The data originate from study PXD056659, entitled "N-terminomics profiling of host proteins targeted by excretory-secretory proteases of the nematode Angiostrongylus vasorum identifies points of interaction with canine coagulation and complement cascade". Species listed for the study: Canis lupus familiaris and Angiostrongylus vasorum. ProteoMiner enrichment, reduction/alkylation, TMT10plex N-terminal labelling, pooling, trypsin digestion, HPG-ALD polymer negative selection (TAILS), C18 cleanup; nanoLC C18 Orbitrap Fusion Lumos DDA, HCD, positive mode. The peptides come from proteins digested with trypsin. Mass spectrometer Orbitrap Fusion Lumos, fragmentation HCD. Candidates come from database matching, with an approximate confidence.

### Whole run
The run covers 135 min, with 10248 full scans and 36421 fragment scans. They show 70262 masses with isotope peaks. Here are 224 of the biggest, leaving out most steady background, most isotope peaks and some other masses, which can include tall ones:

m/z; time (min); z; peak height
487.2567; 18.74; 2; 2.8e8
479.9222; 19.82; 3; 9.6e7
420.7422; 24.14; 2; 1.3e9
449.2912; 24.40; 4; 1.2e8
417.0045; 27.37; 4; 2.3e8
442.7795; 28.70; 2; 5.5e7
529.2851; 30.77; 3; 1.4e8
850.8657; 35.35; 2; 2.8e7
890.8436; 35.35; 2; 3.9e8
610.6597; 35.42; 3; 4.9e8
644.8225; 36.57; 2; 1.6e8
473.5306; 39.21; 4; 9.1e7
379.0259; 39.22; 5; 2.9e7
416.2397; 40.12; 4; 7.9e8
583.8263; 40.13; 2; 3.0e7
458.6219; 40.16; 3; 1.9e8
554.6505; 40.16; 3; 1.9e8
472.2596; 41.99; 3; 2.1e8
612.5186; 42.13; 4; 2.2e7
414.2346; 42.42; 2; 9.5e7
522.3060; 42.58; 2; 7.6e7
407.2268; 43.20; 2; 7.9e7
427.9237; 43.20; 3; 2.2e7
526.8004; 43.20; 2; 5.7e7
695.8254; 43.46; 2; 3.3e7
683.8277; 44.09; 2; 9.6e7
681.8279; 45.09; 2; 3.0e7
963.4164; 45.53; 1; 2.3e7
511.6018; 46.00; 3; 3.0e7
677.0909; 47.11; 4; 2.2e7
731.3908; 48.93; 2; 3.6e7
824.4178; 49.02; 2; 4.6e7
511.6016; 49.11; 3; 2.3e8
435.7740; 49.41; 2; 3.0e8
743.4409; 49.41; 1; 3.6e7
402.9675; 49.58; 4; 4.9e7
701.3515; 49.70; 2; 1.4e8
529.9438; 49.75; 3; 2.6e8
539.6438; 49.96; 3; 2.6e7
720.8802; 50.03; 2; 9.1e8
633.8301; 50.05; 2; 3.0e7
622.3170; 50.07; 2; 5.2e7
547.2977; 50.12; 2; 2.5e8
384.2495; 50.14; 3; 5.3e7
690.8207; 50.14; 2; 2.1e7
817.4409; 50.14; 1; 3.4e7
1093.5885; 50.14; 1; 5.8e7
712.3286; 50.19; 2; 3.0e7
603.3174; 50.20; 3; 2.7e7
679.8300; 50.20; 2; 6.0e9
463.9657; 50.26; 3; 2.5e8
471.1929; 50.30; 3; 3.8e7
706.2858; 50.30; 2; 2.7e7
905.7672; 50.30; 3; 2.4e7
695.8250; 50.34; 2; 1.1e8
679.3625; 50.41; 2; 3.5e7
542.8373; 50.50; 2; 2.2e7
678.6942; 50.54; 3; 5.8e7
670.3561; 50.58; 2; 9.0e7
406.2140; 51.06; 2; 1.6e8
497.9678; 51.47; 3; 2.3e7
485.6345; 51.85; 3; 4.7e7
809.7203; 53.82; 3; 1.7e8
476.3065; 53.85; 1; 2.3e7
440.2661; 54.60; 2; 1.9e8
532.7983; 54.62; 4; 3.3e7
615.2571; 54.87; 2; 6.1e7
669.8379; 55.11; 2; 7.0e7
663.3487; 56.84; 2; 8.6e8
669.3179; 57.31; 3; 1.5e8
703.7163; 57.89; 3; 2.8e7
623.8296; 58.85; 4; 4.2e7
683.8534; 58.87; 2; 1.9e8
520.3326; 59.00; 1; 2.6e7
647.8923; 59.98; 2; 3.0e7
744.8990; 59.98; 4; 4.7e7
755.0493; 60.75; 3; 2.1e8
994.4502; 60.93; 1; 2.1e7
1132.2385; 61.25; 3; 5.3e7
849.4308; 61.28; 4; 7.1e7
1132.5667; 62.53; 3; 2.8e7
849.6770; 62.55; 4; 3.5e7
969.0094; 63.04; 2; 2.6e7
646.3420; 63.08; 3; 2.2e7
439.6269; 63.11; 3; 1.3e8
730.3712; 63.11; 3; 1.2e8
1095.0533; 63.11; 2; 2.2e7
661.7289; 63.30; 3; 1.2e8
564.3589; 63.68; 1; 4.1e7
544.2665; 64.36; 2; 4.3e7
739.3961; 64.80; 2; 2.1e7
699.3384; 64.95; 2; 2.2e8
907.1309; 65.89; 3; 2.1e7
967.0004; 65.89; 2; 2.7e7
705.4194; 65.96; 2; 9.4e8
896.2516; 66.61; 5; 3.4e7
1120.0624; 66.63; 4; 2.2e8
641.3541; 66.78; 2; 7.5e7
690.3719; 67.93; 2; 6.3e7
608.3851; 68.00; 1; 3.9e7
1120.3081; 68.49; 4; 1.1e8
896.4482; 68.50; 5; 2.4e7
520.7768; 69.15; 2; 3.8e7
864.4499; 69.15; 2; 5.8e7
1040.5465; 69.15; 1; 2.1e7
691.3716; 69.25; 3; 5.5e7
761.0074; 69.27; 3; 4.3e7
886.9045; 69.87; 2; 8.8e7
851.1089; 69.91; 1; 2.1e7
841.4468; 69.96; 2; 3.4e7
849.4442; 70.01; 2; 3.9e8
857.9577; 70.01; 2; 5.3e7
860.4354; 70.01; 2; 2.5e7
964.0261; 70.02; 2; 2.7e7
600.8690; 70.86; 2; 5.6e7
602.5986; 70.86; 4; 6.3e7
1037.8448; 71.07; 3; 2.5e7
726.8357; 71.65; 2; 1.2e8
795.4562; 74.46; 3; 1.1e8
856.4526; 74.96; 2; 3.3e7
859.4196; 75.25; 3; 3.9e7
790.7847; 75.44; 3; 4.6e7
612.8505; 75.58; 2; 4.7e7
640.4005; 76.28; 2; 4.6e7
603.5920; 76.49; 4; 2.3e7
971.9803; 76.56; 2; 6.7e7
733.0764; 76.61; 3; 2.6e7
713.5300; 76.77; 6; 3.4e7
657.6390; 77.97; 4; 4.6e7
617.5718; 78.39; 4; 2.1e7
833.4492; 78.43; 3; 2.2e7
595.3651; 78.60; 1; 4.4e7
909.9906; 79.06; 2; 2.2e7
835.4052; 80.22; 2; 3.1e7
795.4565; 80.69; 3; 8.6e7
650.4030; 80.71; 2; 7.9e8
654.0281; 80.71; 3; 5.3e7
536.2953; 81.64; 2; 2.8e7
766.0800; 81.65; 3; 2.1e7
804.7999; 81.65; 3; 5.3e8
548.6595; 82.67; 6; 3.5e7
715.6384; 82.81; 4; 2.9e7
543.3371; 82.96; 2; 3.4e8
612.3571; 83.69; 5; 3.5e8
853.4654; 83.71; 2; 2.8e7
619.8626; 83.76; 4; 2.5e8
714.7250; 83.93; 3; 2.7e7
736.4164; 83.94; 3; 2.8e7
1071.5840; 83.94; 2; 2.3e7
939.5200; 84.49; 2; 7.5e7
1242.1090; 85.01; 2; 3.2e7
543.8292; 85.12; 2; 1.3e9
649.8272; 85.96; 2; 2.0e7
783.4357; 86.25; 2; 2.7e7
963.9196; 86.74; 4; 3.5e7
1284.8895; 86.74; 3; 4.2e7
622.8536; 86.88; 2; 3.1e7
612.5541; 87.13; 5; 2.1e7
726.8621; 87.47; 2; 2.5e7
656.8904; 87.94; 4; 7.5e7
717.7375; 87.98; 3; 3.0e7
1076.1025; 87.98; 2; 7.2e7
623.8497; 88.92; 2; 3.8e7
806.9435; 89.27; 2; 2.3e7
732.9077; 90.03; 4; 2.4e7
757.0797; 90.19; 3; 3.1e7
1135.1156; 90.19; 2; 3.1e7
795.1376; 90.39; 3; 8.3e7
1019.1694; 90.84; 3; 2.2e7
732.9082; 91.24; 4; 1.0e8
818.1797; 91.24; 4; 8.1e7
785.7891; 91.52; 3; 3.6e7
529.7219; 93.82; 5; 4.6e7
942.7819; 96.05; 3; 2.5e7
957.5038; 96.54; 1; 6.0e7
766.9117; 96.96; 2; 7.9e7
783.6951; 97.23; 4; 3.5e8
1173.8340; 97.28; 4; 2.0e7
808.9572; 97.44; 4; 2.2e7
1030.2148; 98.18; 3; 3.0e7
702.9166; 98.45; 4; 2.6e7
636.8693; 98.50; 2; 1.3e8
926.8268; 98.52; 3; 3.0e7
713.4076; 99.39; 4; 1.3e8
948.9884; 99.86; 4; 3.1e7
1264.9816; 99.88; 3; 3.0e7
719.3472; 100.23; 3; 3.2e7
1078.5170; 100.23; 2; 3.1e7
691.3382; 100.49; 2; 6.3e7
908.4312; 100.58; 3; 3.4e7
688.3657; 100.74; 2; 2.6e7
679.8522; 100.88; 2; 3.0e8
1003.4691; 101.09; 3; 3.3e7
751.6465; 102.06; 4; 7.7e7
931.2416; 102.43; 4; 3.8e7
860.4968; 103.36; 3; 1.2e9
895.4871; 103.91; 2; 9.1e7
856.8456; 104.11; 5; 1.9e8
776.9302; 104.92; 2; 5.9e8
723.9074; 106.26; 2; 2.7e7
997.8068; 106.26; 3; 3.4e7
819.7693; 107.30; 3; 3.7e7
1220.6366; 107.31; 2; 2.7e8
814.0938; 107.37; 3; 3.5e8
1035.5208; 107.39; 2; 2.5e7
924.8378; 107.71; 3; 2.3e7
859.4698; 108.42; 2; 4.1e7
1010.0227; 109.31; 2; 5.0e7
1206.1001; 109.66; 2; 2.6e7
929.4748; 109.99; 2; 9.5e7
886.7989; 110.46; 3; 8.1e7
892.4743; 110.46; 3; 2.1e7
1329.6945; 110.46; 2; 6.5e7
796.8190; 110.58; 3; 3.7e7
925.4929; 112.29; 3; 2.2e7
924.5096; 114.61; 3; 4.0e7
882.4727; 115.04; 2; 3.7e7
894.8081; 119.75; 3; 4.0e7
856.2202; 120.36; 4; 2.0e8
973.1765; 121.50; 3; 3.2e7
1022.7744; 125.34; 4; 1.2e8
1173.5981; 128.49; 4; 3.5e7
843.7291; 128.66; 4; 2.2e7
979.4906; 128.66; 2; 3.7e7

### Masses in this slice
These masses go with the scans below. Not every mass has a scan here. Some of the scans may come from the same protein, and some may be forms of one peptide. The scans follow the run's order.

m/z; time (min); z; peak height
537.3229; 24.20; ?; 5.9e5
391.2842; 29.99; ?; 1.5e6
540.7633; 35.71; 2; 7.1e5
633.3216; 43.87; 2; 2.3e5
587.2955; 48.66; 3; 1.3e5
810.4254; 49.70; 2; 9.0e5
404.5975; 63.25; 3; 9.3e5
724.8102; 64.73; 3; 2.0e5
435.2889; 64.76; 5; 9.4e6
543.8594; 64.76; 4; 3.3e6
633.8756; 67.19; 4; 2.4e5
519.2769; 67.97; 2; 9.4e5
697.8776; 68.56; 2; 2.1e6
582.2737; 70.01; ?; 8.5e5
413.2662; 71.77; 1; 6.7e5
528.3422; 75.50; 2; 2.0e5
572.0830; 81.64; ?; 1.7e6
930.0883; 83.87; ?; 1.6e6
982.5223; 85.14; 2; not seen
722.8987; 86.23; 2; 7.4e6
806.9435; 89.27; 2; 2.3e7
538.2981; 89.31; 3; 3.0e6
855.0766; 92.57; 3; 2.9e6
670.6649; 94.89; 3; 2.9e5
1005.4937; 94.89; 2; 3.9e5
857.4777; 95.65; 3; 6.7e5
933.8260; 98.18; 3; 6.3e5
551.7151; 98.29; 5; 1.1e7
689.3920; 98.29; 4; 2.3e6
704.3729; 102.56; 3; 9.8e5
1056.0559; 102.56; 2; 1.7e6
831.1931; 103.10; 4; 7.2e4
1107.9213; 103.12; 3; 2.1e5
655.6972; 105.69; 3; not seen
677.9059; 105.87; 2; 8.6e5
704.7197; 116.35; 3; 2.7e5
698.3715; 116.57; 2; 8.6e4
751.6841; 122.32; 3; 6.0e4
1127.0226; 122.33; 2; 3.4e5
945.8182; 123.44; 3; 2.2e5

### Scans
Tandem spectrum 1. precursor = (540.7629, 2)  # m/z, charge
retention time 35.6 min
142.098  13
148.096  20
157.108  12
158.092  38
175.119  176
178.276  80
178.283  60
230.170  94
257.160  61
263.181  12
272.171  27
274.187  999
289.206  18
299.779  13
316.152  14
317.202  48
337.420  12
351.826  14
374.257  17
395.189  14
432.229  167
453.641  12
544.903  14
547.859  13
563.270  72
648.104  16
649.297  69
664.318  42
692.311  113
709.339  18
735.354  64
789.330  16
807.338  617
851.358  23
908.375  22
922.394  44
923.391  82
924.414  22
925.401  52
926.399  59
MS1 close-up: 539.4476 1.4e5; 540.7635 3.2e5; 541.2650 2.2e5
Peak identities: y1 +R (175.119); y2 +V (274.187); y5 +MED (649.297); b1 +[TMT6plex]-S (317.202); b2 +D (432.229); b3 +M (563.270); b4 +E (692.311); b5 +D (807.338); y1-H2O (157.108); y1-NH3 (158.092); y2-NH3 (257.160); b5-H2O (789.330); a1 (289.206); a4 (664.318); intact tag (230.170)
Sequence: [TMT6plex]-SDMEDVR
Estimated probability: 99%

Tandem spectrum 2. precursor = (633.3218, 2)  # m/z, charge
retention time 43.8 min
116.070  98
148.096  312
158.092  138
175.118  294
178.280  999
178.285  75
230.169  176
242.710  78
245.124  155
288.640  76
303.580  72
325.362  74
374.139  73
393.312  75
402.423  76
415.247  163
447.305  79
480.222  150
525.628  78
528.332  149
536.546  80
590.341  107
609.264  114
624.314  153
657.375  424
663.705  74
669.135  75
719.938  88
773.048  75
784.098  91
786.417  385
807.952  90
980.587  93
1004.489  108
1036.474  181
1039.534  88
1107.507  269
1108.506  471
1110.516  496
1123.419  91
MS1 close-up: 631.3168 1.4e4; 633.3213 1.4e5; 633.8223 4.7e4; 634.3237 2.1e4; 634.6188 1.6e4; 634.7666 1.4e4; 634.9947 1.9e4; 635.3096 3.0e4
Peak identities: y1 +R (175.118); y4 +MSS (480.222); y5 +E (609.264); b2 +[TMT6plex]-GQ (415.247); b3 +L (528.332); b4 +E (657.375); b5 +E (786.417); b7 +MS (1004.489); y1-NH3 (158.092); y2-NH3 (245.124); precursor-H2O^2 (624.314); intact tag (230.169)
Sequence: [TMT6plex]-GQLEEMSSR
Estimated probability: 99%

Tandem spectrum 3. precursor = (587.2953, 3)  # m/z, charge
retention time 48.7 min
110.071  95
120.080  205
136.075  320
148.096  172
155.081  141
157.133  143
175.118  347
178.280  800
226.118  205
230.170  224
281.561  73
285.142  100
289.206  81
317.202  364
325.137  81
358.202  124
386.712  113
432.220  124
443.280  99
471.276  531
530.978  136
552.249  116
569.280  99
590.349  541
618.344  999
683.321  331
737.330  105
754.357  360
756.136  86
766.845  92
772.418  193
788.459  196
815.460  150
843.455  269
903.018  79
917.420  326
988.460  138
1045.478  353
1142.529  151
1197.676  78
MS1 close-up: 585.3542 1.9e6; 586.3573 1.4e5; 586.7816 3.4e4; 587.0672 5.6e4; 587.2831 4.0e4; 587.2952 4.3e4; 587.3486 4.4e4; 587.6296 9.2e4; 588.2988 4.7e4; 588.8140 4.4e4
Peak identities: y1 +R (175.118); y3 +QE (432.220); y4 +H (569.280); y4^2 (285.142); y5 +N (683.321); y6 +A (754.357); y7 +Y (917.420); y8 +A (988.460); y9 +G (1045.478); y10 +P (1142.529); b1 +[TMT6plex]-S (317.202); b3 +PG (471.276); b4 +F (618.344); b6 +PG (772.418); b7 +A (843.455); y4-NH3 (552.249); y6-NH3 (737.330); a1 (289.206); a3 (443.280); a4 (590.349); a7 (815.460); internal PG (155.081); internal PGA (226.118); H immonium (110.071); F immonium (120.080); Y immonium (136.075); intact tag (230.170)
Sequence: [TMT6plex]-SPGFPGAYANHQER
Estimated probability: 99%

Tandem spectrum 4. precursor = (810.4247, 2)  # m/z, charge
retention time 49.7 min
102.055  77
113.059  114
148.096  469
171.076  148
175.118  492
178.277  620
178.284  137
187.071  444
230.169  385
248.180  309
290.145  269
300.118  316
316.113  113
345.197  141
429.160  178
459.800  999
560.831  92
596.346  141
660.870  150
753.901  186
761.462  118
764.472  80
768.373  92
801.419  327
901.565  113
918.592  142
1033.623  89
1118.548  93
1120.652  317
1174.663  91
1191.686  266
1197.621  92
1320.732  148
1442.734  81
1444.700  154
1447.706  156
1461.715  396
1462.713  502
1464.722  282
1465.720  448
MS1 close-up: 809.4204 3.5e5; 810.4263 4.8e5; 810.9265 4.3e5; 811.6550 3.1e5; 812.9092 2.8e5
Peak identities: y1 +R (175.118); y6 (918.592); y6^2 (459.800); y7 +D (1033.623); y8 +S (1120.652); y8^2 (560.831); y9 +A (1191.686); y9^2 (596.346); y10 +E (1320.732); y10^2 (660.870); y12^2 +GE (753.901); b2 +[Acetyl]-AG (171.076); b3 +E (300.118); b4 +E (429.160); y6-NH3 (901.565); y9-NH3 (1174.663); precursor-H2O^2 (801.419); internal GE (187.071); internal GEE (316.113); E immonium (102.055); intact tag (230.169)
Sequence: [Acetyl]-AGEEASDSK[TMT6plex]VSLR
Estimated probability: 99%

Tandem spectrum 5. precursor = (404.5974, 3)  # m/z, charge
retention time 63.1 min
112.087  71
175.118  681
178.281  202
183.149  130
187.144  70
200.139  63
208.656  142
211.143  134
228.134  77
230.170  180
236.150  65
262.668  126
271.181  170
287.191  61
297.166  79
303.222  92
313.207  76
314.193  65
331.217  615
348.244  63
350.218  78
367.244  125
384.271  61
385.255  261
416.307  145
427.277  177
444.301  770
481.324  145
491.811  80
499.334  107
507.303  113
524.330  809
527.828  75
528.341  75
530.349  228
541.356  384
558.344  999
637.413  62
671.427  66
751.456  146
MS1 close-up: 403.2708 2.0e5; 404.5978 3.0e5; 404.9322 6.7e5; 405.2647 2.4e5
Peak identities: y1 +R (175.118); y4 +PLR (541.356); y4^2 (271.181); b1 +[TMT6plex]-T (331.217); b2 +I (444.301); b3 +N (558.344); b4 +I (671.427); y2-H2O (313.207); y2-NH3 (314.193); y3-NH3 (427.277); y4-NH3 (524.330); y4-NH3^2 (262.668); y5-NH3 (637.413); b5-NH3 (751.456); a1 (303.222); a2 (416.307); a3 (530.349); internal IP-CO (183.149); internal IN-CO (200.139); internal IP (211.143); internal IN (228.134); internal PLR (367.244); R-NH3 immonium (112.087); intact tag (230.170)
Sequence: [TMT6plex]-TINIPLRR
Estimated probability: 98%

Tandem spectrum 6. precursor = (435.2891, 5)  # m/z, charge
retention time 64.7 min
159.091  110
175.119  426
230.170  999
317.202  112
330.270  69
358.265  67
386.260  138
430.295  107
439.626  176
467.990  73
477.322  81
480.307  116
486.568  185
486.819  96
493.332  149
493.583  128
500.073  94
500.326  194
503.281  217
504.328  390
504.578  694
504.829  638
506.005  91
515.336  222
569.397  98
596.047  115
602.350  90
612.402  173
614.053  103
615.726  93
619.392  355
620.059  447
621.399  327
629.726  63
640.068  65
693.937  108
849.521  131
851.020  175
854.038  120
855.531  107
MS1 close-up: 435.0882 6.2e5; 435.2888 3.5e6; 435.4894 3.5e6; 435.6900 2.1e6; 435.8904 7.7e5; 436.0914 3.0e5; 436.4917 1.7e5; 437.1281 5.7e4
Peak identities: y1 +R (175.119); b1 +[TMT6plex]-S (317.202); b2 +W (503.281); b3 +V (602.350); b4^2 +K[TMT6plex] (480.307); b5^3 +K[TMT6plex] (439.626); b6^3 +L (477.322); b7^3 +N (515.336); y3-NH3 (612.402); W immonium (159.091); intact tag (230.170)
Sequence: [TMT6plex]-SWVK[TMT6plex]K[TMT6plex]LNPK[TMT6plex]R
Estimated probability: 99%

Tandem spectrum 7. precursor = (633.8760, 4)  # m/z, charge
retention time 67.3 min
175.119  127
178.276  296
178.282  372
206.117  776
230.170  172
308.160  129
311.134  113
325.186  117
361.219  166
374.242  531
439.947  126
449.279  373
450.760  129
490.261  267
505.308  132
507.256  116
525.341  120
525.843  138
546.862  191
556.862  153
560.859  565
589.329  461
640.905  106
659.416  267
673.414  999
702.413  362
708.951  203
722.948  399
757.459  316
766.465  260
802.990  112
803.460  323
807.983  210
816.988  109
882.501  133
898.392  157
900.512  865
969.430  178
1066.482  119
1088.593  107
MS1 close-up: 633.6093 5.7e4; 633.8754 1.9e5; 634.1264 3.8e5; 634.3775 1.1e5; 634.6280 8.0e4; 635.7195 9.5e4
Peak identities: y1 +R (175.119); y3 +VS (361.219); y4 +E (490.261); y5 +V (589.329); y6 +L (702.413); y7 +T (803.460); y8 +P (900.512); y8^2 (450.760); y10 +ST (1088.593); b5^2 (560.859); b5^3 (374.242); b7^2 +PQ (673.414); b7^3 (449.279); b8^2 +V (722.948); b9^2 +S (766.465); b10^2 +T (816.988); y8-H2O (882.501); b9-H2O^2 (757.459); b10-H2O^2 (807.983); internal VPQ (325.186); intact tag (230.170)
Sequence: [TMT6plex]-YTK[Acetyl]K[TMT6plex]VPQVSTPTLVEVSR
Estimated probability: 99%

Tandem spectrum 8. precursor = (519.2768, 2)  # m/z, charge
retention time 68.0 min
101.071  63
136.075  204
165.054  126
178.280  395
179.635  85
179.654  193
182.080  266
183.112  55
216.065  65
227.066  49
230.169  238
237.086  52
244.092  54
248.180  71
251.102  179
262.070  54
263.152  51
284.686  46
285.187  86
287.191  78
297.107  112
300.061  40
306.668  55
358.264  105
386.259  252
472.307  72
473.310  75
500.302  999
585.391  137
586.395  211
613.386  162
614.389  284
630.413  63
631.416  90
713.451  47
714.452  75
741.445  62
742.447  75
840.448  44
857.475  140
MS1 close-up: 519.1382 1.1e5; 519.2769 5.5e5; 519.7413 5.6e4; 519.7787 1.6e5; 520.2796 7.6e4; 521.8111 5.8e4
Peak identities: y1 +Y (182.080); y2 +D (297.107); b1 +[TMT6plex]-G (287.191); b2 +V (386.259); b3 +N (500.302); b4 +L (613.386); b5 +Q (741.445); a2 (358.264); a3 (472.307); a4 (585.391); a5 (713.451); internal QD (244.092); Q immonium (101.071); Y immonium (136.075); intact tag (230.169)
Sequence: [TMT6plex]-GVNLQDY
Estimated probability: 99%

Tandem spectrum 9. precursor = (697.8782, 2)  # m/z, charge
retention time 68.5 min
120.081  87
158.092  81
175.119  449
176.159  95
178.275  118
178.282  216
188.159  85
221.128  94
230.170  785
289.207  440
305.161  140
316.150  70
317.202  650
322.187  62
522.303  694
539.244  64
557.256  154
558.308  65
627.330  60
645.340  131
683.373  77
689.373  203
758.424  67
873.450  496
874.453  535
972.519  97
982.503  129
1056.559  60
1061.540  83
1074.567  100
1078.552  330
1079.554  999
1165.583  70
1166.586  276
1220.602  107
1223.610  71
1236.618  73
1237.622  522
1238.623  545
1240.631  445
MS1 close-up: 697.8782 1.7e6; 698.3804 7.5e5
Peak identities: y1 +R (175.119); y2 +F (322.187); y4 +VT (522.303); y10 (1078.552); b1 +[TMT6plex]-S (317.202); b4 +PGS (558.308); b5 +S (645.340); b6 +L (758.424); b7 +D (873.450); b8 +V (972.519); y1-NH3 (158.092); y2-NH3 (305.161); b5-H2O (627.330); a1 (289.207); internal SLD (316.150); internal PGSSLD (557.256); F immonium (120.081); intact tag (230.170); b7 M+1 (874.453)
Sequence: [TMT6plex]-SPGSSLDVTFR
Estimated probability: 99%

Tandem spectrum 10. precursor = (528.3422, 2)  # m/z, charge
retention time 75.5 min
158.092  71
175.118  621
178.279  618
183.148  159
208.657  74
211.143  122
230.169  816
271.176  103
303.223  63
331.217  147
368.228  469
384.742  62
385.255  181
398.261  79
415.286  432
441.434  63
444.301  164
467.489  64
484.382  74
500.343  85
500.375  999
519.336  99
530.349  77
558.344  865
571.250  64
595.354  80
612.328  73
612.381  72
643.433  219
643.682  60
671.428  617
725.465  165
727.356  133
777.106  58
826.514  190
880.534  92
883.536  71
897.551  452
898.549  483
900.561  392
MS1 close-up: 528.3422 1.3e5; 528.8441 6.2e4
Against scan 5, the neutral mass is about 156.10 Da lighter. Recurring here: scan 5's b1, b2, b3, b4 and y1. Moved by the same mass: scan 5's y4 to 385.255 (y3 here).
Peak identities: y1 +R (175.118); y3 +PL (385.255); y5 +NI (612.381); y6 +I (725.465); b1 +[TMT6plex]-T (331.217); b2 +I (444.301); b3 +N (558.344); b4 +I (671.428); y1-NH3 (158.092); y2-NH3 (271.176); y3-NH3 (368.228); y5-NH3 (595.354); a1 (303.223); a3 (530.349); a4 (643.433); precursor-H2O^2 (519.336); intact tag (230.169)
Sequence: [TMT6plex]-TINIPLR
Estimated probability: 98%

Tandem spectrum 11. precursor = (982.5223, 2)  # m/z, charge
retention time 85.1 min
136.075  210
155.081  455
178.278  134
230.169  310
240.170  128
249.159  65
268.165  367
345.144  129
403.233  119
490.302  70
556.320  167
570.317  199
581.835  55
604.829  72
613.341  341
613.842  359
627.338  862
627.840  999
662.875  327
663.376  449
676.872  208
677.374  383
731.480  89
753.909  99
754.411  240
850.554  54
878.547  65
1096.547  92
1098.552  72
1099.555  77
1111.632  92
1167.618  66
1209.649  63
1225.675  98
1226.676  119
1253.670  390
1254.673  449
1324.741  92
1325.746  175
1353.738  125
Peak identities: y2 +YY (345.144); b3 +[TMT6plex]-SGK[TMT6plex] (731.480); b4 +F (878.547); b6^2 +TC[Carbamidomethyl] (570.317); b7 +N (1253.670); b7^2 (627.338); b8^2 +V (676.872); b10^2 +PG (753.909); a4 (850.554); a7 (1225.675); internal PGI (268.165); Y immonium (136.075); intact tag (230.169); b7^2 M+1 (627.840); a7 M+1 (1226.676); b7 M+1 (1254.673)
Sequence: [TMT6plex]-SGK[TMT6plex]FTC[Carbamidomethyl]NVPGIYY
Estimated probability: 99%

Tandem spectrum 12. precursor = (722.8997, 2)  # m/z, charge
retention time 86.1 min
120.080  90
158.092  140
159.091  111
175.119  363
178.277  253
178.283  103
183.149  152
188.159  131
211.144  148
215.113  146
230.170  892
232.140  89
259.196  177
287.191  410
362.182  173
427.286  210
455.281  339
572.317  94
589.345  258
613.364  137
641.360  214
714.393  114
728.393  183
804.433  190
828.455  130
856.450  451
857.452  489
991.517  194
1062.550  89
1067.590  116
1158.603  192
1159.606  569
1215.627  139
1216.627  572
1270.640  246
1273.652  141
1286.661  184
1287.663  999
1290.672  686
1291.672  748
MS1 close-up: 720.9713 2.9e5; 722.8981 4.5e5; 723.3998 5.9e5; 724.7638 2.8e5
Peak identities: y1 +R (175.119); y2 +G (232.140); y5 +PLF (589.345); y7 +SQ (804.433); y10 +PAW (1158.603); b1 +[TMT6plex]-G (287.191); b3 +PA (455.281); b4 +W (641.360); b5 +S (728.393); b6 +Q (856.450); y1-NH3 (158.092); y2-NH3 (215.113); y3-NH3 (362.182); y5-NH3 (572.317); a1 (259.196); a3 (427.286); a4 (613.364); a6 (828.455); F immonium (120.080); W immonium (159.091); intact tag (230.170); b6 M+1 (857.452)
Sequence: [TMT6plex]-GPAWSQPLFGR
Estimated probability: 99%

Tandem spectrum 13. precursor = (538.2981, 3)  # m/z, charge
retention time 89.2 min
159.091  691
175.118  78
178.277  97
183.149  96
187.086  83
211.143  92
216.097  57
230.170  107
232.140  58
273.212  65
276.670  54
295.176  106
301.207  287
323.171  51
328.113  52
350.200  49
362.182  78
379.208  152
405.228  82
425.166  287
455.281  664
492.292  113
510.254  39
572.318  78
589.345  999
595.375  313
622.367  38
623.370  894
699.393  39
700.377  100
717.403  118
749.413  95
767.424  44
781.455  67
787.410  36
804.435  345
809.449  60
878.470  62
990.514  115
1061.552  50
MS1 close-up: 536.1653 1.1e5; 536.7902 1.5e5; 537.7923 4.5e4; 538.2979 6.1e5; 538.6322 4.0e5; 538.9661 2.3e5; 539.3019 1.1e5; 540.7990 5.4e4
Relative to scan 12, the neutral mass is about 168.09 Da heavier. The peaks in common include scan 12's y1, y2, y5 and y7. Shifted by that mass: that scan's b1 to 455.281 (b3 here), b3 to 623.370 (b5 here), b4 to 809.449 (b6 here).
Peak identities: y1 +R (175.118); y2 +G (232.140); y3 +F (379.208); y4 +L (492.292); y5 +P (589.345); y5^2 (295.176); y6 +Q (717.403); y7 +S (804.435); y8 +W (990.514); y9 +A (1061.552); b1 +[TMT6plex]-A (301.207); b3 +PG (455.281); b5 +PA (623.370); b6 +W (809.449); y3-NH3 (362.182); y5-NH3 (572.318); y6-NH3 (700.377); y7-NH3 (787.410); b7-H2O (878.470); a1 (273.212); a5 (595.375); a6 (781.455); internal PL-CO (183.149); internal PL (211.143); internal SQ (216.097); internal PGPA (323.171); W immonium (159.091); intact tag (230.170)
Sequence: [TMT6plex]-APGPAWSQPLFGR
Estimated probability: 99%

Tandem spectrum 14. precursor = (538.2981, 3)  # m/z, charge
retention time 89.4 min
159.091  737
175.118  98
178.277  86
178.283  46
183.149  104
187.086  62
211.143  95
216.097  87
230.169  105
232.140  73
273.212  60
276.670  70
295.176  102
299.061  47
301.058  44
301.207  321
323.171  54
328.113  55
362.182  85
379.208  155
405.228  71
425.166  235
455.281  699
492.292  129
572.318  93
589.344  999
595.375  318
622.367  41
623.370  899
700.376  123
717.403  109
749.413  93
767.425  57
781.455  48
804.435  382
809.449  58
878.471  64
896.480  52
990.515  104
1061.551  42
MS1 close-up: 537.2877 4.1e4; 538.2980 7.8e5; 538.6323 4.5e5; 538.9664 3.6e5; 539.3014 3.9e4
Same precursor as scan 13 and at about the same time. The peaks in common include scan 13's y3, y4, y5, y5^2, y6, y7, y8 and y9.
Peak identities: y1 +R (175.118); y2 +G (232.140); y3 +F (379.208); y4 +L (492.292); y5 +P (589.344); y5^2 (295.176); y6 +Q (717.403); y7 +S (804.435); y8 +W (990.515); y9 +A (1061.551); b1 +[TMT6plex]-A (301.207); b3 +PG (455.281); b5 +PA (623.370); b6 +W (809.449); b7 +S (896.480); y3-NH3 (362.182); y5-NH3 (572.318); y6-NH3 (700.376); b7-H2O (878.471); a1 (273.212); a5 (595.375); a6 (781.455); internal PL-CO (183.149); internal PL (211.143); internal SQ (216.097); internal PGPA (323.171); W immonium (159.091); intact tag (230.169)
Sequence: [TMT6plex]-APGPAWSQPLFGR
Estimated probability: 99%

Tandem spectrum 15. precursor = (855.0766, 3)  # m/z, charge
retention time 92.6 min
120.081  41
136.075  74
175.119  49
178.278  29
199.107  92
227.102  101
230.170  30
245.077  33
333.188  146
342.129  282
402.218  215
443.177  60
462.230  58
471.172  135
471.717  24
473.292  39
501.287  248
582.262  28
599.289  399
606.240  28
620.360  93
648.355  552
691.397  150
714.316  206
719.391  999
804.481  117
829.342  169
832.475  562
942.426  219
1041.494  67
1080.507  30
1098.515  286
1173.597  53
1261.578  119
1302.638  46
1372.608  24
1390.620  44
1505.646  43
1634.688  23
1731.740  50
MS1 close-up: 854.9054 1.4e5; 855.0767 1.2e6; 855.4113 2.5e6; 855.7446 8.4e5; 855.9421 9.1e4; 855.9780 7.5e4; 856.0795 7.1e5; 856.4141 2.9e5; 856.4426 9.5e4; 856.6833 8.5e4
Peak identities: y1 +R (175.119); y3 +GT (333.188); y4 +E (462.230); y5 +H (599.289); y6 +D (714.316); y7 +D (829.342); y8 +I (942.426); y8^2 (471.717); y9 +V (1041.494); y10 +G (1098.515); y11 +Y (1261.578); y12 +E (1390.620); y13 +D (1505.646); y14 +E (1634.688); y15 +P (1731.740); b2 +[TMT6plex]-GD (402.218); b3 +V (501.287); b4 +F (648.355); b5 +A (719.391); b6 +L (832.475); b9 +PED (1173.597); b10 +E (1302.638); y5-NH3 (582.262); y10-H2O (1080.507); y12-H2O (1372.608); a3 (473.292); a4 (620.360); a5 (691.397); a6 (804.481); internal PE-CO (199.107); internal PE (227.102); internal ED (245.077); internal PED (342.129); internal PEDE (471.172); F immonium (120.081); Y immonium (136.075); intact tag (230.170)
Sequence: [TMT6plex]-GDVFALPEDEYGVIDDHEGTR
Estimated probability: 99%

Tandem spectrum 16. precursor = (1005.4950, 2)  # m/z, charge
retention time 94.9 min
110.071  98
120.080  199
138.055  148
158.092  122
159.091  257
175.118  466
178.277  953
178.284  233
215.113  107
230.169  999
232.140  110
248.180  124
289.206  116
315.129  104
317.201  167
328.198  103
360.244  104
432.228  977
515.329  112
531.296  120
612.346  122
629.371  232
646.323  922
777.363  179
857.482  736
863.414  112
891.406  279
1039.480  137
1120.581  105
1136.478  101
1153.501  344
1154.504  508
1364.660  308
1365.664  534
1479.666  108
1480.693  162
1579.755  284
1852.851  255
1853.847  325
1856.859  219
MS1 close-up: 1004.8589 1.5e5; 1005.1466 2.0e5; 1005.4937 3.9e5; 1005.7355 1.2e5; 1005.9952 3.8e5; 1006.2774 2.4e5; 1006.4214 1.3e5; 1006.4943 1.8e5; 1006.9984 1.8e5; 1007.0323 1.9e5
Peak identities: y1 +R (175.118); y2 +G (232.140); y5 +AVL (515.329); y6 +N (629.371); y8 +VE (857.482); y12 (1364.660); b1 +[TMT6plex]-S (317.201); b2 +D (432.228); b3 +V (531.296); b4 +D (646.323); b5 +M (777.363); b6 +N (891.406); b8 +FD (1153.501); y1-NH3 (158.092); y2-NH3 (215.113); y3-NH3 (328.198); y6-NH3 (612.346); b8-NH3 (1136.478); a1 (289.206); a6 (863.414); internal ENA (315.129); F immonium (120.080); intact tag (230.169)
Sequence: [TMT6plex]-SDVDMNFDVENAVLGR
Estimated probability: 99%

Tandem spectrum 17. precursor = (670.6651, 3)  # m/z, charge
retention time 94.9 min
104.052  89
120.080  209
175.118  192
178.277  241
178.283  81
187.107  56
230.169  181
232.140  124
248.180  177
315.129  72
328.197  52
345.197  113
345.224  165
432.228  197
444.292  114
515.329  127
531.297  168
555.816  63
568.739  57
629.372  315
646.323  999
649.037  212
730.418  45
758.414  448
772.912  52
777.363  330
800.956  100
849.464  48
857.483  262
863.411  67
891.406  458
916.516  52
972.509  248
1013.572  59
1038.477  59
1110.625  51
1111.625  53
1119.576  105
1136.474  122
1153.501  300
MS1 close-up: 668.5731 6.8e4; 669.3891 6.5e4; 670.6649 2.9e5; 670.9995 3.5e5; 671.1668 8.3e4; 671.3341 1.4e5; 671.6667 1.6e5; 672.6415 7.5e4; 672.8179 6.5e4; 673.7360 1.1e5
The same neutral mass as scan 16, in a different charge state and at about the same time. Shared peaks include that scan's b5, b6, b8, y1, y2, y5, y6 and y8.
Peak identities: y1 +R (175.118); y2 +G (232.140); y3 +L (345.224); y4 +V (444.292); y5 +A (515.329); y6 +N (629.372); y7 +E (758.414); y8 +V (857.483); y9 +D (972.509); y10 +F (1119.576); b2 +[TMT6plex]-SD (432.228); b3 +V (531.297); b4 +D (646.323); b5 +M (777.363); b6 +N (891.406); b7 +F (1038.477); b8 +D (1153.501); y3-NH3 (328.197); b8-NH3 (1136.474); a6 (863.411); internal ENA (315.129); M immonium (104.052); F immonium (120.080); intact tag (230.169)
Sequence: [TMT6plex]-SDVDMNFDVENAVLGR
Estimated probability: 99%

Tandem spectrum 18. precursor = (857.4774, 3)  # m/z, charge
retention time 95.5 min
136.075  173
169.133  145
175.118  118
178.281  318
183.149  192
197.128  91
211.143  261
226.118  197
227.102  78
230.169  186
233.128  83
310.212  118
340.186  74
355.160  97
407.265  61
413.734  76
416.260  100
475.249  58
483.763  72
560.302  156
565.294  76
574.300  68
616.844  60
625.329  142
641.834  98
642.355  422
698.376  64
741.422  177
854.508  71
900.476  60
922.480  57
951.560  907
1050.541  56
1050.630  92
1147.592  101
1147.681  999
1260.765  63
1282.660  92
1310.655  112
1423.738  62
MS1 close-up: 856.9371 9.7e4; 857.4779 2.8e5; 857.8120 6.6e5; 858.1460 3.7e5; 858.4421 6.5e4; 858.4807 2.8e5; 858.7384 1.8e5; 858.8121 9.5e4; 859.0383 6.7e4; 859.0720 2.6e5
Peak identities: y1 +R (175.118); y3 +LQ (416.260); y5 +PE (642.355); y6 +V (741.422); y7 +I (854.508); y8 +P (951.560); y9 +V (1050.630); y10 +P (1147.681); y11 +I (1260.765); b8 (1147.592); b8^2 (574.300); b9 +Y (1310.655); b10 +I (1423.738); y5-NH3 (625.329); b8-H2O^2 (565.294); a2 (233.128); a9 (1282.660); internal PV-CO (169.133); internal IP-CO (183.149); internal PV (197.128); internal IP (211.143); internal PQ (226.118); internal PE (227.102); internal IPV (310.212); internal PEL (340.186); internal PQE (355.160); internal IPVP (407.265); Y immonium (136.075); intact tag (230.169)
Sequence: YPQENK[TMT6plex]GTYIPVPIVPELQR
Estimated probability: 99%

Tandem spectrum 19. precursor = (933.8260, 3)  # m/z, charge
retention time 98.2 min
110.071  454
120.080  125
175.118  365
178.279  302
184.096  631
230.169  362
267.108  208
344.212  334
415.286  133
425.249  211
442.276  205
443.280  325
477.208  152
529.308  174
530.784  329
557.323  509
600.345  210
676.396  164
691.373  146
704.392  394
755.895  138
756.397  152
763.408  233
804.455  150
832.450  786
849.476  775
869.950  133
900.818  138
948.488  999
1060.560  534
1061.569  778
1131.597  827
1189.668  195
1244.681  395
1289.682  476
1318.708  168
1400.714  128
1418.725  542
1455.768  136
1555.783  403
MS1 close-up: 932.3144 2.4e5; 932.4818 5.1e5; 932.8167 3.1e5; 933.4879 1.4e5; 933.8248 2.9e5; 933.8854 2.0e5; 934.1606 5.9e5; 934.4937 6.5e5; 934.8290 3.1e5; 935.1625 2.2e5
Peak identities: y1 +R (175.118); y16-NH3^2 (763.408); F immonium (120.080); intact tag (230.169)
Sequence: [TMT6plex]-PEC[Carbamidomethyl]FGPALRGEGGSGLLAAIEEAIR
Estimated probability: 15%
Competing matches: [TMT6plex]-SNC[Carbamidomethyl]N[Deamidated]VAVINVGAPAAGMNAAVRSAVR, 10%; [TMT6plex]-SNC[Carbamidomethyl]NVAVINVGAPAAGMN[Deamidated]AAVRSAVR, 10%; [TMT6plex]-SNC[Carbamidomethyl]NVAVINVGAPAAGMNAAVRSAVR isolated at M+1, 10%

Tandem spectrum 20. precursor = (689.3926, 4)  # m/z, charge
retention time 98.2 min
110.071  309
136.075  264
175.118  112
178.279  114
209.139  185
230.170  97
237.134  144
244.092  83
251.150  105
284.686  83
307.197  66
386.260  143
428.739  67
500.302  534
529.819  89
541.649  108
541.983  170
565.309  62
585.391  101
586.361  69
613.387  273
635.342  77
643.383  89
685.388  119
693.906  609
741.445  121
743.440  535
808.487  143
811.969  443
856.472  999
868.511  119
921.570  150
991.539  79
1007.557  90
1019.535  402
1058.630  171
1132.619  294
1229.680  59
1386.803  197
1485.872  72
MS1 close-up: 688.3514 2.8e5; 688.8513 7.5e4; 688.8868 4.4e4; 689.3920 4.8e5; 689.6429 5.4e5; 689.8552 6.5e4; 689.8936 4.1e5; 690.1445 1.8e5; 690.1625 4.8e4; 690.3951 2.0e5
Relative to scan 8, the neutral mass is about 1717.00 Da heavier. Shared peaks include that scan's b2, b3, b4 and b5.
Peak identities: y1 +R (175.118); y4 +FK[TMT6plex]E (808.487); y5 +L (921.570); y6 +H (1058.630); y6^2 (529.819); y7^2 +I (586.361); y8^2 +N (643.383); y9 +T (1386.803); y9^2 (693.906); y10 +V (1485.872); y10^2 (743.440); y11^2 +H (811.969); y11^3 (541.649); y12^2 +L (868.511); y14^2 +DY (1007.557); b2 +[TMT6plex]-GV (386.260); b3 +N (500.302); b4 +L (613.387); b5 +Q (741.445); b6 +D (856.472); b7 +Y (1019.535); b8 +L (1132.619); b9^2 +H (635.342); y9-NH3^2 (685.388); a4 (585.391); a7 (991.539); internal HV-CO (209.139); internal HV (237.134); internal QD (244.092); internal LH (251.150); H immonium (110.071); Y immonium (136.075); intact tag (230.170); y11^3 M+1 (541.983)
Sequence: [TMT6plex]-GVNLQDYLHVTNIHLFK[TMT6plex]ER
Estimated probability: 99%

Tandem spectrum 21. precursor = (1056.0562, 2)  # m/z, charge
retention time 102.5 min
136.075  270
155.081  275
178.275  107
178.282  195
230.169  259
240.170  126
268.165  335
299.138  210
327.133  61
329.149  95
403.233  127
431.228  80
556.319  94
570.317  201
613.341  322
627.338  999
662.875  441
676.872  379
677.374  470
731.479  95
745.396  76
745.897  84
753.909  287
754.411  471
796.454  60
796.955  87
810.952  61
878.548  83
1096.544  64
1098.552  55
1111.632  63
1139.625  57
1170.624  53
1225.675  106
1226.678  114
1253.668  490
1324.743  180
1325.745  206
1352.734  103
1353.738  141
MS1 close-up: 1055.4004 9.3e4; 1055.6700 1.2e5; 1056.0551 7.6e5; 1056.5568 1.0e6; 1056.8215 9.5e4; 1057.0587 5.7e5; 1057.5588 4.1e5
Relative to scan 11, the neutral mass is about 147.07 Da heavier. The peaks in common include that scan's b3, b4, b7, b7^2, b8^2 and b10^2.
Peak identities: y2 +YF (329.149); b3 +[TMT6plex]-SGK[TMT6plex] (731.479); b4 +F (878.548); b6 +TC[Carbamidomethyl] (1139.625); b7 +N (1253.668); b7^2 (627.338); b8 +V (1352.734); b8^2 (676.872); b10^2 +PG (753.909); b10-NH3^2 (745.396); a6 (1111.632); a7 (1225.675); a8 (1324.743); internal PGI (268.165); internal PGIY (431.228); Y immonium (136.075); intact tag (230.169); b8^2 M+1 (677.374); b10-NH3^2 M+1 (745.897); b10^2 M+1 (754.411); a7 M+1 (1226.678); a8 M+1 (1325.745); b8 M+1 (1353.738)
Sequence: [TMT6plex]-SGK[TMT6plex]FTC[Carbamidomethyl]NVPGIYYF
Estimated probability: 99%

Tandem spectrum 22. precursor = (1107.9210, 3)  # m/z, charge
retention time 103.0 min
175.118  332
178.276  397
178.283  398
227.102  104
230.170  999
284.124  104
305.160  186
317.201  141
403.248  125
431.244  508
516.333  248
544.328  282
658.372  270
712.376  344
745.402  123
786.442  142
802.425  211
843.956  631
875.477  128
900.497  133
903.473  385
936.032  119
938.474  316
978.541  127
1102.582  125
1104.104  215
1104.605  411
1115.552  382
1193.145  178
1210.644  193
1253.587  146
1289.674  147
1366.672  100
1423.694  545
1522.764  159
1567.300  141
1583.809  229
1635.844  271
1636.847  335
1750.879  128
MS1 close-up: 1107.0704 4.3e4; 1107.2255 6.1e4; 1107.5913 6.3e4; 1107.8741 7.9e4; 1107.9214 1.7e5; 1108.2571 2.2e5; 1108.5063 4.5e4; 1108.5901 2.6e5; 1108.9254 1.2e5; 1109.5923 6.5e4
Peak identities: y1 +R (175.118); y6 (712.376); y8 +PE (938.474); y11 +SNN (1253.587); y12 +L (1366.672); y13 +G (1423.694); y14 +V (1522.764); y15 +L (1635.844); y16 +D (1750.879); y18^2 +VK[TMT6plex] (1104.104); b1 +[TMT6plex]-S (317.201); b2 +N (431.244); b3 +I (544.328); b4 +N (658.372); b5 +S (745.402); b6 +G (802.425); b7 +T (903.473); b9 +PD (1115.552); b11^2 +VK[TMT6plex] (786.442); b12^2 +D (843.956); b13^2 +L (900.497); b15^2 +VG (978.541); y2-NH3 (305.160); a2 (403.248); a3 (516.333); a7 (875.477); internal PE (227.102); internal PEG (284.124); intact tag (230.170); y18^2 M+1 (1104.605); y15 M+1 (1636.847)
Sequence: [TMT6plex]-SNINSGTPDVK[TMT6plex]DLVGLSNNPEGSFVFR
Estimated probability: 99%

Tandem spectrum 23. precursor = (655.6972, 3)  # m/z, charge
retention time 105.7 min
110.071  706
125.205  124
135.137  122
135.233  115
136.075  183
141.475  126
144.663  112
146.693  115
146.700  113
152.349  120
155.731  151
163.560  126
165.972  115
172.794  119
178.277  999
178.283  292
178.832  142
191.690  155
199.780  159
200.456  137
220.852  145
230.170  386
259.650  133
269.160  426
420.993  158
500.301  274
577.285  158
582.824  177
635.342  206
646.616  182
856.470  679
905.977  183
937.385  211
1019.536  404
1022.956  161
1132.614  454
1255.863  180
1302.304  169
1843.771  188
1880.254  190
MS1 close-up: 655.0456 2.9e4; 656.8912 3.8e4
Against scan 20, this peptide measures about 789.47 Da lighter. The peaks in common include scan 20's b3, b6, b7, b8 and b9^2. Shifted by that mass: that scan's y6 to 269.160 (y2 here).
Peak identities: y2 +HL (269.160); b3 +[TMT6plex]-GVN (500.301); b6 +LQD (856.470); b7 +Y (1019.536); b8 +L (1132.614); b9^2 +H (635.342); H immonium (110.071); Y immonium (136.075); intact tag (230.170)
Sequence: [TMT6plex]-GVNLQDYLHVTNIHL
Estimated probability: 75%

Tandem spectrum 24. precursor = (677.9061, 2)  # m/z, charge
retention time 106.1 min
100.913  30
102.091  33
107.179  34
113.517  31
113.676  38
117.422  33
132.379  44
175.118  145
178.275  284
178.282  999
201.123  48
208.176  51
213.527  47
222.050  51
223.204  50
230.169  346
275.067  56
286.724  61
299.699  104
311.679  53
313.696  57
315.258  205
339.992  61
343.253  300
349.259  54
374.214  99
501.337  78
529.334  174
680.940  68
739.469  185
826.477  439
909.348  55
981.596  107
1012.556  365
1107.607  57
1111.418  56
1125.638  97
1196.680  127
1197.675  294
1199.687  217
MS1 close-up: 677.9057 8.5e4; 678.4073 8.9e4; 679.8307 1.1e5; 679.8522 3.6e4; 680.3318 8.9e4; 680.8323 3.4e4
Peak identities: y1 +R (175.118); y3 +QA (374.214); y7 (826.477); y8 +W (1012.556); b1 +[TMT6plex]-L (343.253); b2 +W (529.334); b4 +PL (739.469); b6 +LE (981.596); a1 (315.258); a2 (501.337); intact tag (230.169)
Sequence: [TMT6plex]-LWPLLEQAR
Estimated probability: 98%

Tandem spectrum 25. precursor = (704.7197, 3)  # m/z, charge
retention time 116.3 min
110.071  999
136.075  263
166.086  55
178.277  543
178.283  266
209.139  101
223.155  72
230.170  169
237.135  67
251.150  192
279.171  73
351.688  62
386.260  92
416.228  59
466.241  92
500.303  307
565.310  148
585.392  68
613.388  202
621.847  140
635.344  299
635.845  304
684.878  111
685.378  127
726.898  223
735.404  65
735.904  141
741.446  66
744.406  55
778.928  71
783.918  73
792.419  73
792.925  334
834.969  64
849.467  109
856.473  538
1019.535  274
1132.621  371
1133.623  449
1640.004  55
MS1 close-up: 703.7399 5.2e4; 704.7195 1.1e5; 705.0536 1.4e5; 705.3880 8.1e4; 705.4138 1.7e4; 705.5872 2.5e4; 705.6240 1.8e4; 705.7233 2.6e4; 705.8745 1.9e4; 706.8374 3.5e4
Against scan 20, this peptide measures about 642.40 Da lighter. Recurring here: scan 20's b2, b3, b4, b5, b6, b7, b8 and b9^2. Moved by the same mass: that scan's y4 to 166.086 (y1 here), y5 to 279.171 (y2 here), y6 to 416.228 (y3 here), y9 to 744.406 (y6 here).
Peak identities: y1 +F (166.086); y2 +L (279.171); y3 +H (416.228); y6 +TNI (744.406); b2 +[TMT6plex]-GV (386.260); b3 +N (500.303); b4 +L (613.388); b5 +Q (741.446); b6 +D (856.473); b7 +Y (1019.535); b8 +L (1132.621); b9^2 +H (635.344); b10^2 +V (684.878); b11^2 +T (735.404); b12^2 +N (792.419); a4 (585.392); internal HV-CO (209.139); internal LH-CO (223.155); internal HV (237.135); internal LH (251.150); internal TNIH (466.241); H immonium (110.071); Y immonium (136.075); intact tag (230.170); b9^2 M+1 (635.845); b10^2 M+1 (685.378); b8 M+1 (1133.623)
Sequence: [TMT6plex]-GVNLQDYLHVTNIHLF
Estimated probability: 99%

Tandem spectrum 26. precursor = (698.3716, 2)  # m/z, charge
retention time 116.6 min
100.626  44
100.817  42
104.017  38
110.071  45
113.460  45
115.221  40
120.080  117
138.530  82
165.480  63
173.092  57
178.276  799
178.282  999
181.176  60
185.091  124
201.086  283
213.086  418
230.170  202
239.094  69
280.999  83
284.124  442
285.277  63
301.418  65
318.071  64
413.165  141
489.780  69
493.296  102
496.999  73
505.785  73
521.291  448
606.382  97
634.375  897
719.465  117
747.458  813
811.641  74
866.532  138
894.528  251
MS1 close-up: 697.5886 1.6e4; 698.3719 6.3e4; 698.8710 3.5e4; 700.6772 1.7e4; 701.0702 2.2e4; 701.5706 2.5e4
Peak identities: b3 +[TMT6plex]-SGF (521.291); b4 +L (634.375); b5 +L (747.458); b6 +F (894.528); y2-H2O (201.086); a3 (493.296); a4 (606.382); a5 (719.465); a6 (866.532); internal PDA (284.124); internal PDAE (413.165); F immonium (120.080); intact tag (230.170)
Sequence: [TMT6plex]-SGFLLFPDAEA
Estimated probability: 60%

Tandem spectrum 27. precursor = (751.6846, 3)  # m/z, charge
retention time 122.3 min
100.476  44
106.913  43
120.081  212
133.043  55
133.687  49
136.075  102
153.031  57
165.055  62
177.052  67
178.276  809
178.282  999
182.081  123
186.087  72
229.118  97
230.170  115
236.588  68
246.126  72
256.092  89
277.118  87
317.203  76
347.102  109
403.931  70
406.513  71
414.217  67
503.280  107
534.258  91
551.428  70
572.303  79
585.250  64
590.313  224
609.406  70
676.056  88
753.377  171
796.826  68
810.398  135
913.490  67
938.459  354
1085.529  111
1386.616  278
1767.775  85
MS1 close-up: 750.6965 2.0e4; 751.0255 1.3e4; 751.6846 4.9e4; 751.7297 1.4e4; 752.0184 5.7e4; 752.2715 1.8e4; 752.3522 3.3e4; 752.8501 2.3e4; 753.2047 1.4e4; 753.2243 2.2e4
Peak identities: y1 +Y (182.081); b1 +[TMT6plex]-S (317.203); b2 +W (503.280); b3 +S (590.313); b4 +Y (753.377); b5 +G (810.398); b6 +Q (938.459); b7 +F (1085.529); b10 +EDG (1386.616); b3-H2O (572.303); internal DAC[Carbamidomethyl] (347.102); F immonium (120.081); C(cam) immonium (133.043); Y immonium (136.075); intact tag (230.170)
Sequence: [TMT6plex]-SWSYGQFEDGILDAC[Carbamidomethyl]LY
Estimated probability: 99%

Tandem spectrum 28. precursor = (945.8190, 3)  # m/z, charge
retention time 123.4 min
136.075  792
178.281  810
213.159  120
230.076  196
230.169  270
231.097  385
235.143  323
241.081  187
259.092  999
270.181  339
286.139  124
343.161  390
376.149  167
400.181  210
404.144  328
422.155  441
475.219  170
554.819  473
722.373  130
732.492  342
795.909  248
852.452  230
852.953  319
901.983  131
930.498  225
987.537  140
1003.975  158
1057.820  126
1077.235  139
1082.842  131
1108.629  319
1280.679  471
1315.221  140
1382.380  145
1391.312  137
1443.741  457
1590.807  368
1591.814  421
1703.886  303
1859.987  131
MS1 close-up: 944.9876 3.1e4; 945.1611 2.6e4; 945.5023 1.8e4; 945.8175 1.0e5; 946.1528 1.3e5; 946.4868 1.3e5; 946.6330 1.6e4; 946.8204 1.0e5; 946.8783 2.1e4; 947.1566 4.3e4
Peak identities: y4 (732.492); y7 +FND (1108.629); y7^2 (554.819); y9 +GD (1280.679); y10 +Y (1443.741); y10^2 (722.373); y11 +F (1590.807); y11^2 (795.909); y12 +I (1703.886); y12^2 (852.452); y13^2 +V (901.983); y14 +G (1859.987); y14^2 (930.498); b2 +EE (259.092); b3 +Y (422.155); b2-H2O (241.081); b3-H2O (404.144); a2 (231.097); internal VL (213.159); internal ND (230.076); internal IGV (270.181); internal DIG (286.139); internal LND (343.161); internal NDIG (400.181); Y immonium (136.075); intact tag (230.169); y12^2 M+1 (852.953); y11 M+1 (1591.814)
Sequence: EEYVLNDIGVIFYGDFNDIK[TMT6plex]SR
Estimated probability: 90%

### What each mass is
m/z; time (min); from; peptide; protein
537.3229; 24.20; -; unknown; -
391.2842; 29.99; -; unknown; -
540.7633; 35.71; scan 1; [TMT6plex]-SDMEDVR; APOE
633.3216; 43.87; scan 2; [TMT6plex]-GQLEEMSSR; APOE
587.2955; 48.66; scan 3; [TMT6plex]-SPGFPGAYANHQER; MASP2
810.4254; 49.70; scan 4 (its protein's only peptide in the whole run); [Acetyl]-AGEEASDSK[TMT6plex]VSLR; PFKP (rests on one peptide)
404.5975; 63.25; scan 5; [TMT6plex]-TINIPLRR; C1QB
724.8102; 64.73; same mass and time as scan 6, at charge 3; [TMT6plex]-SWVK[TMT6plex]K[TMT6plex]LNPK[TMT6plex]R; VTN
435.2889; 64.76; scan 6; [TMT6plex]-SWVK[TMT6plex]K[TMT6plex]LNPK[TMT6plex]R; VTN
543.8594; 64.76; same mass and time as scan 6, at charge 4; [TMT6plex]-SWVK[TMT6plex]K[TMT6plex]LNPK[TMT6plex]R; VTN
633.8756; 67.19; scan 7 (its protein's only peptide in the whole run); [TMT6plex]-YTK[Acetyl]K[TMT6plex]VPQVSTPTLVEVSR; ALB of Homo sapiens, a contaminant (rests on one peptide)
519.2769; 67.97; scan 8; [TMT6plex]-GVNLQDY; Coagulation factor XIII A chain (A0A8C0NAU3)
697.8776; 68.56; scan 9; [TMT6plex]-SPGSSLDVTFR; MASP2
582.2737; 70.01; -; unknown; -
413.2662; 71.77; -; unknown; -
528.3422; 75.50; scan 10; [TMT6plex]-TINIPLR; C1QB
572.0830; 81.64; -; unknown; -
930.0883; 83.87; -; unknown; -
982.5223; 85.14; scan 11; [TMT6plex]-SGK[TMT6plex]FTC[Carbamidomethyl]NVPGIYY; C1QB
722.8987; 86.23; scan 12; [TMT6plex]-GPAWSQPLFGR; MASP2
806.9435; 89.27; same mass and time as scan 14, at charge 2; [TMT6plex]-APGPAWSQPLFGR; MASP2
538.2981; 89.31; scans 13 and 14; [TMT6plex]-APGPAWSQPLFGR; MASP2
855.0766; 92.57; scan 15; [TMT6plex]-GDVFALPEDEYGVIDDHEGTR; VTN
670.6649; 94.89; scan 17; [TMT6plex]-SDVDMNFDVENAVLGR; Coagulation factor XIII A chain (A0A8C0NAU3)
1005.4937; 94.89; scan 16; [TMT6plex]-SDVDMNFDVENAVLGR; Coagulation factor XIII A chain (A0A8C0NAU3)
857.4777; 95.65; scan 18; YPQENK[TMT6plex]GTYIPVPIVPELQR; Coagulation factor XIII A chain (A0A8C0NAU3)
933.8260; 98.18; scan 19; [TMT6plex]-PEC[Carbamidomethyl]FGPALRGEGGSGLLAAIEEAIR (only a guess); -
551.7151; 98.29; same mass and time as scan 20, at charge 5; [TMT6plex]-GVNLQDYLHVTNIHLFK[TMT6plex]ER; Coagulation factor XIII A chain (A0A8C0NAU3)
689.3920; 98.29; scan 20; [TMT6plex]-GVNLQDYLHVTNIHLFK[TMT6plex]ER; Coagulation factor XIII A chain (A0A8C0NAU3)
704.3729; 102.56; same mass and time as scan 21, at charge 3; [TMT6plex]-SGK[TMT6plex]FTC[Carbamidomethyl]NVPGIYYF; C1QB
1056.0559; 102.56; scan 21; [TMT6plex]-SGK[TMT6plex]FTC[Carbamidomethyl]NVPGIYYF; C1QB
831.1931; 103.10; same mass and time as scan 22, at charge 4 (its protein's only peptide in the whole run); [TMT6plex]-SNINSGTPDVK[TMT6plex]DLVGLSNNPEGSFVFR; Nidogen-1 (A0A158P9V5) (rests on one peptide)
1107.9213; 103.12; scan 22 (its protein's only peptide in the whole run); [TMT6plex]-SNINSGTPDVK[TMT6plex]DLVGLSNNPEGSFVFR; Nidogen-1 (A0A158P9V5) (rests on one peptide)
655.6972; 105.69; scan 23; [TMT6plex]-GVNLQDYLHVTNIHL (uncertain); Coagulation factor XIII A chain (A0A8C0NAU3), if the peptide is right
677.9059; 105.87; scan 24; [TMT6plex]-LWPLLEQAR; APOE
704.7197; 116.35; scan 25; [TMT6plex]-GVNLQDYLHVTNIHLF; Coagulation factor XIII A chain (A0A8C0NAU3)
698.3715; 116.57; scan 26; [TMT6plex]-SGFLLFPDAEA (uncertain); C1QB, if the peptide is right
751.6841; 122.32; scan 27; [TMT6plex]-SWSYGQFEDGILDAC[Carbamidomethyl]LY; Coagulation factor XIII A chain (A0A8C0NAU3)
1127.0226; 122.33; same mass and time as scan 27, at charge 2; [TMT6plex]-SWSYGQFEDGILDAC[Carbamidomethyl]LY; Coagulation factor XIII A chain (A0A8C0NAU3)
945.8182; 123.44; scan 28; EEYVLNDIGVIFYGDFNDIK[TMT6plex]SR; Coagulation factor XIII A chain (A0A8C0NAU3)

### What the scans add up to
- Scans 1, 2 and 24: 3 peptides of Apolipoprotein E (APOE, P18649, Canis lupus). These scans cover residues 130-136, 205-213 and 240-248 of its 323 residues.
- Scans 3, 9, 12, 13 and 14: 4 peptides of Complement C1s subcomponent (MASP2, A0A8C0RNY0, Canis lupus). These scans cover residues 17-29, 32-45 and 108-118 of its 686 residues.
- Scans 5, 10, 11 and 21: 4 peptides of Adiponectin A (C1QB, J9P1G2, Canis lupus). These scans cover residues 126-133 and 154-167 of its 250 residues. Scan 26 may belong here too.
- Scans 6 and 15: 2 peptides of Vitronectin (VTN, A0A8C0T6T8, Canis lupus). These scans cover residues 65-85 and 356-365 of its 470 residues.
- Scans 8, 16, 17, 18, 20, 25, 27 and 28: 7 peptides of Coagulation factor XIII A chain (A0A8C0NAU3, Canis lupus). These scans cover residues 75-93, 145-164, 239-277 and 553-568 of its 768 residues. Scan 23 may belong here too.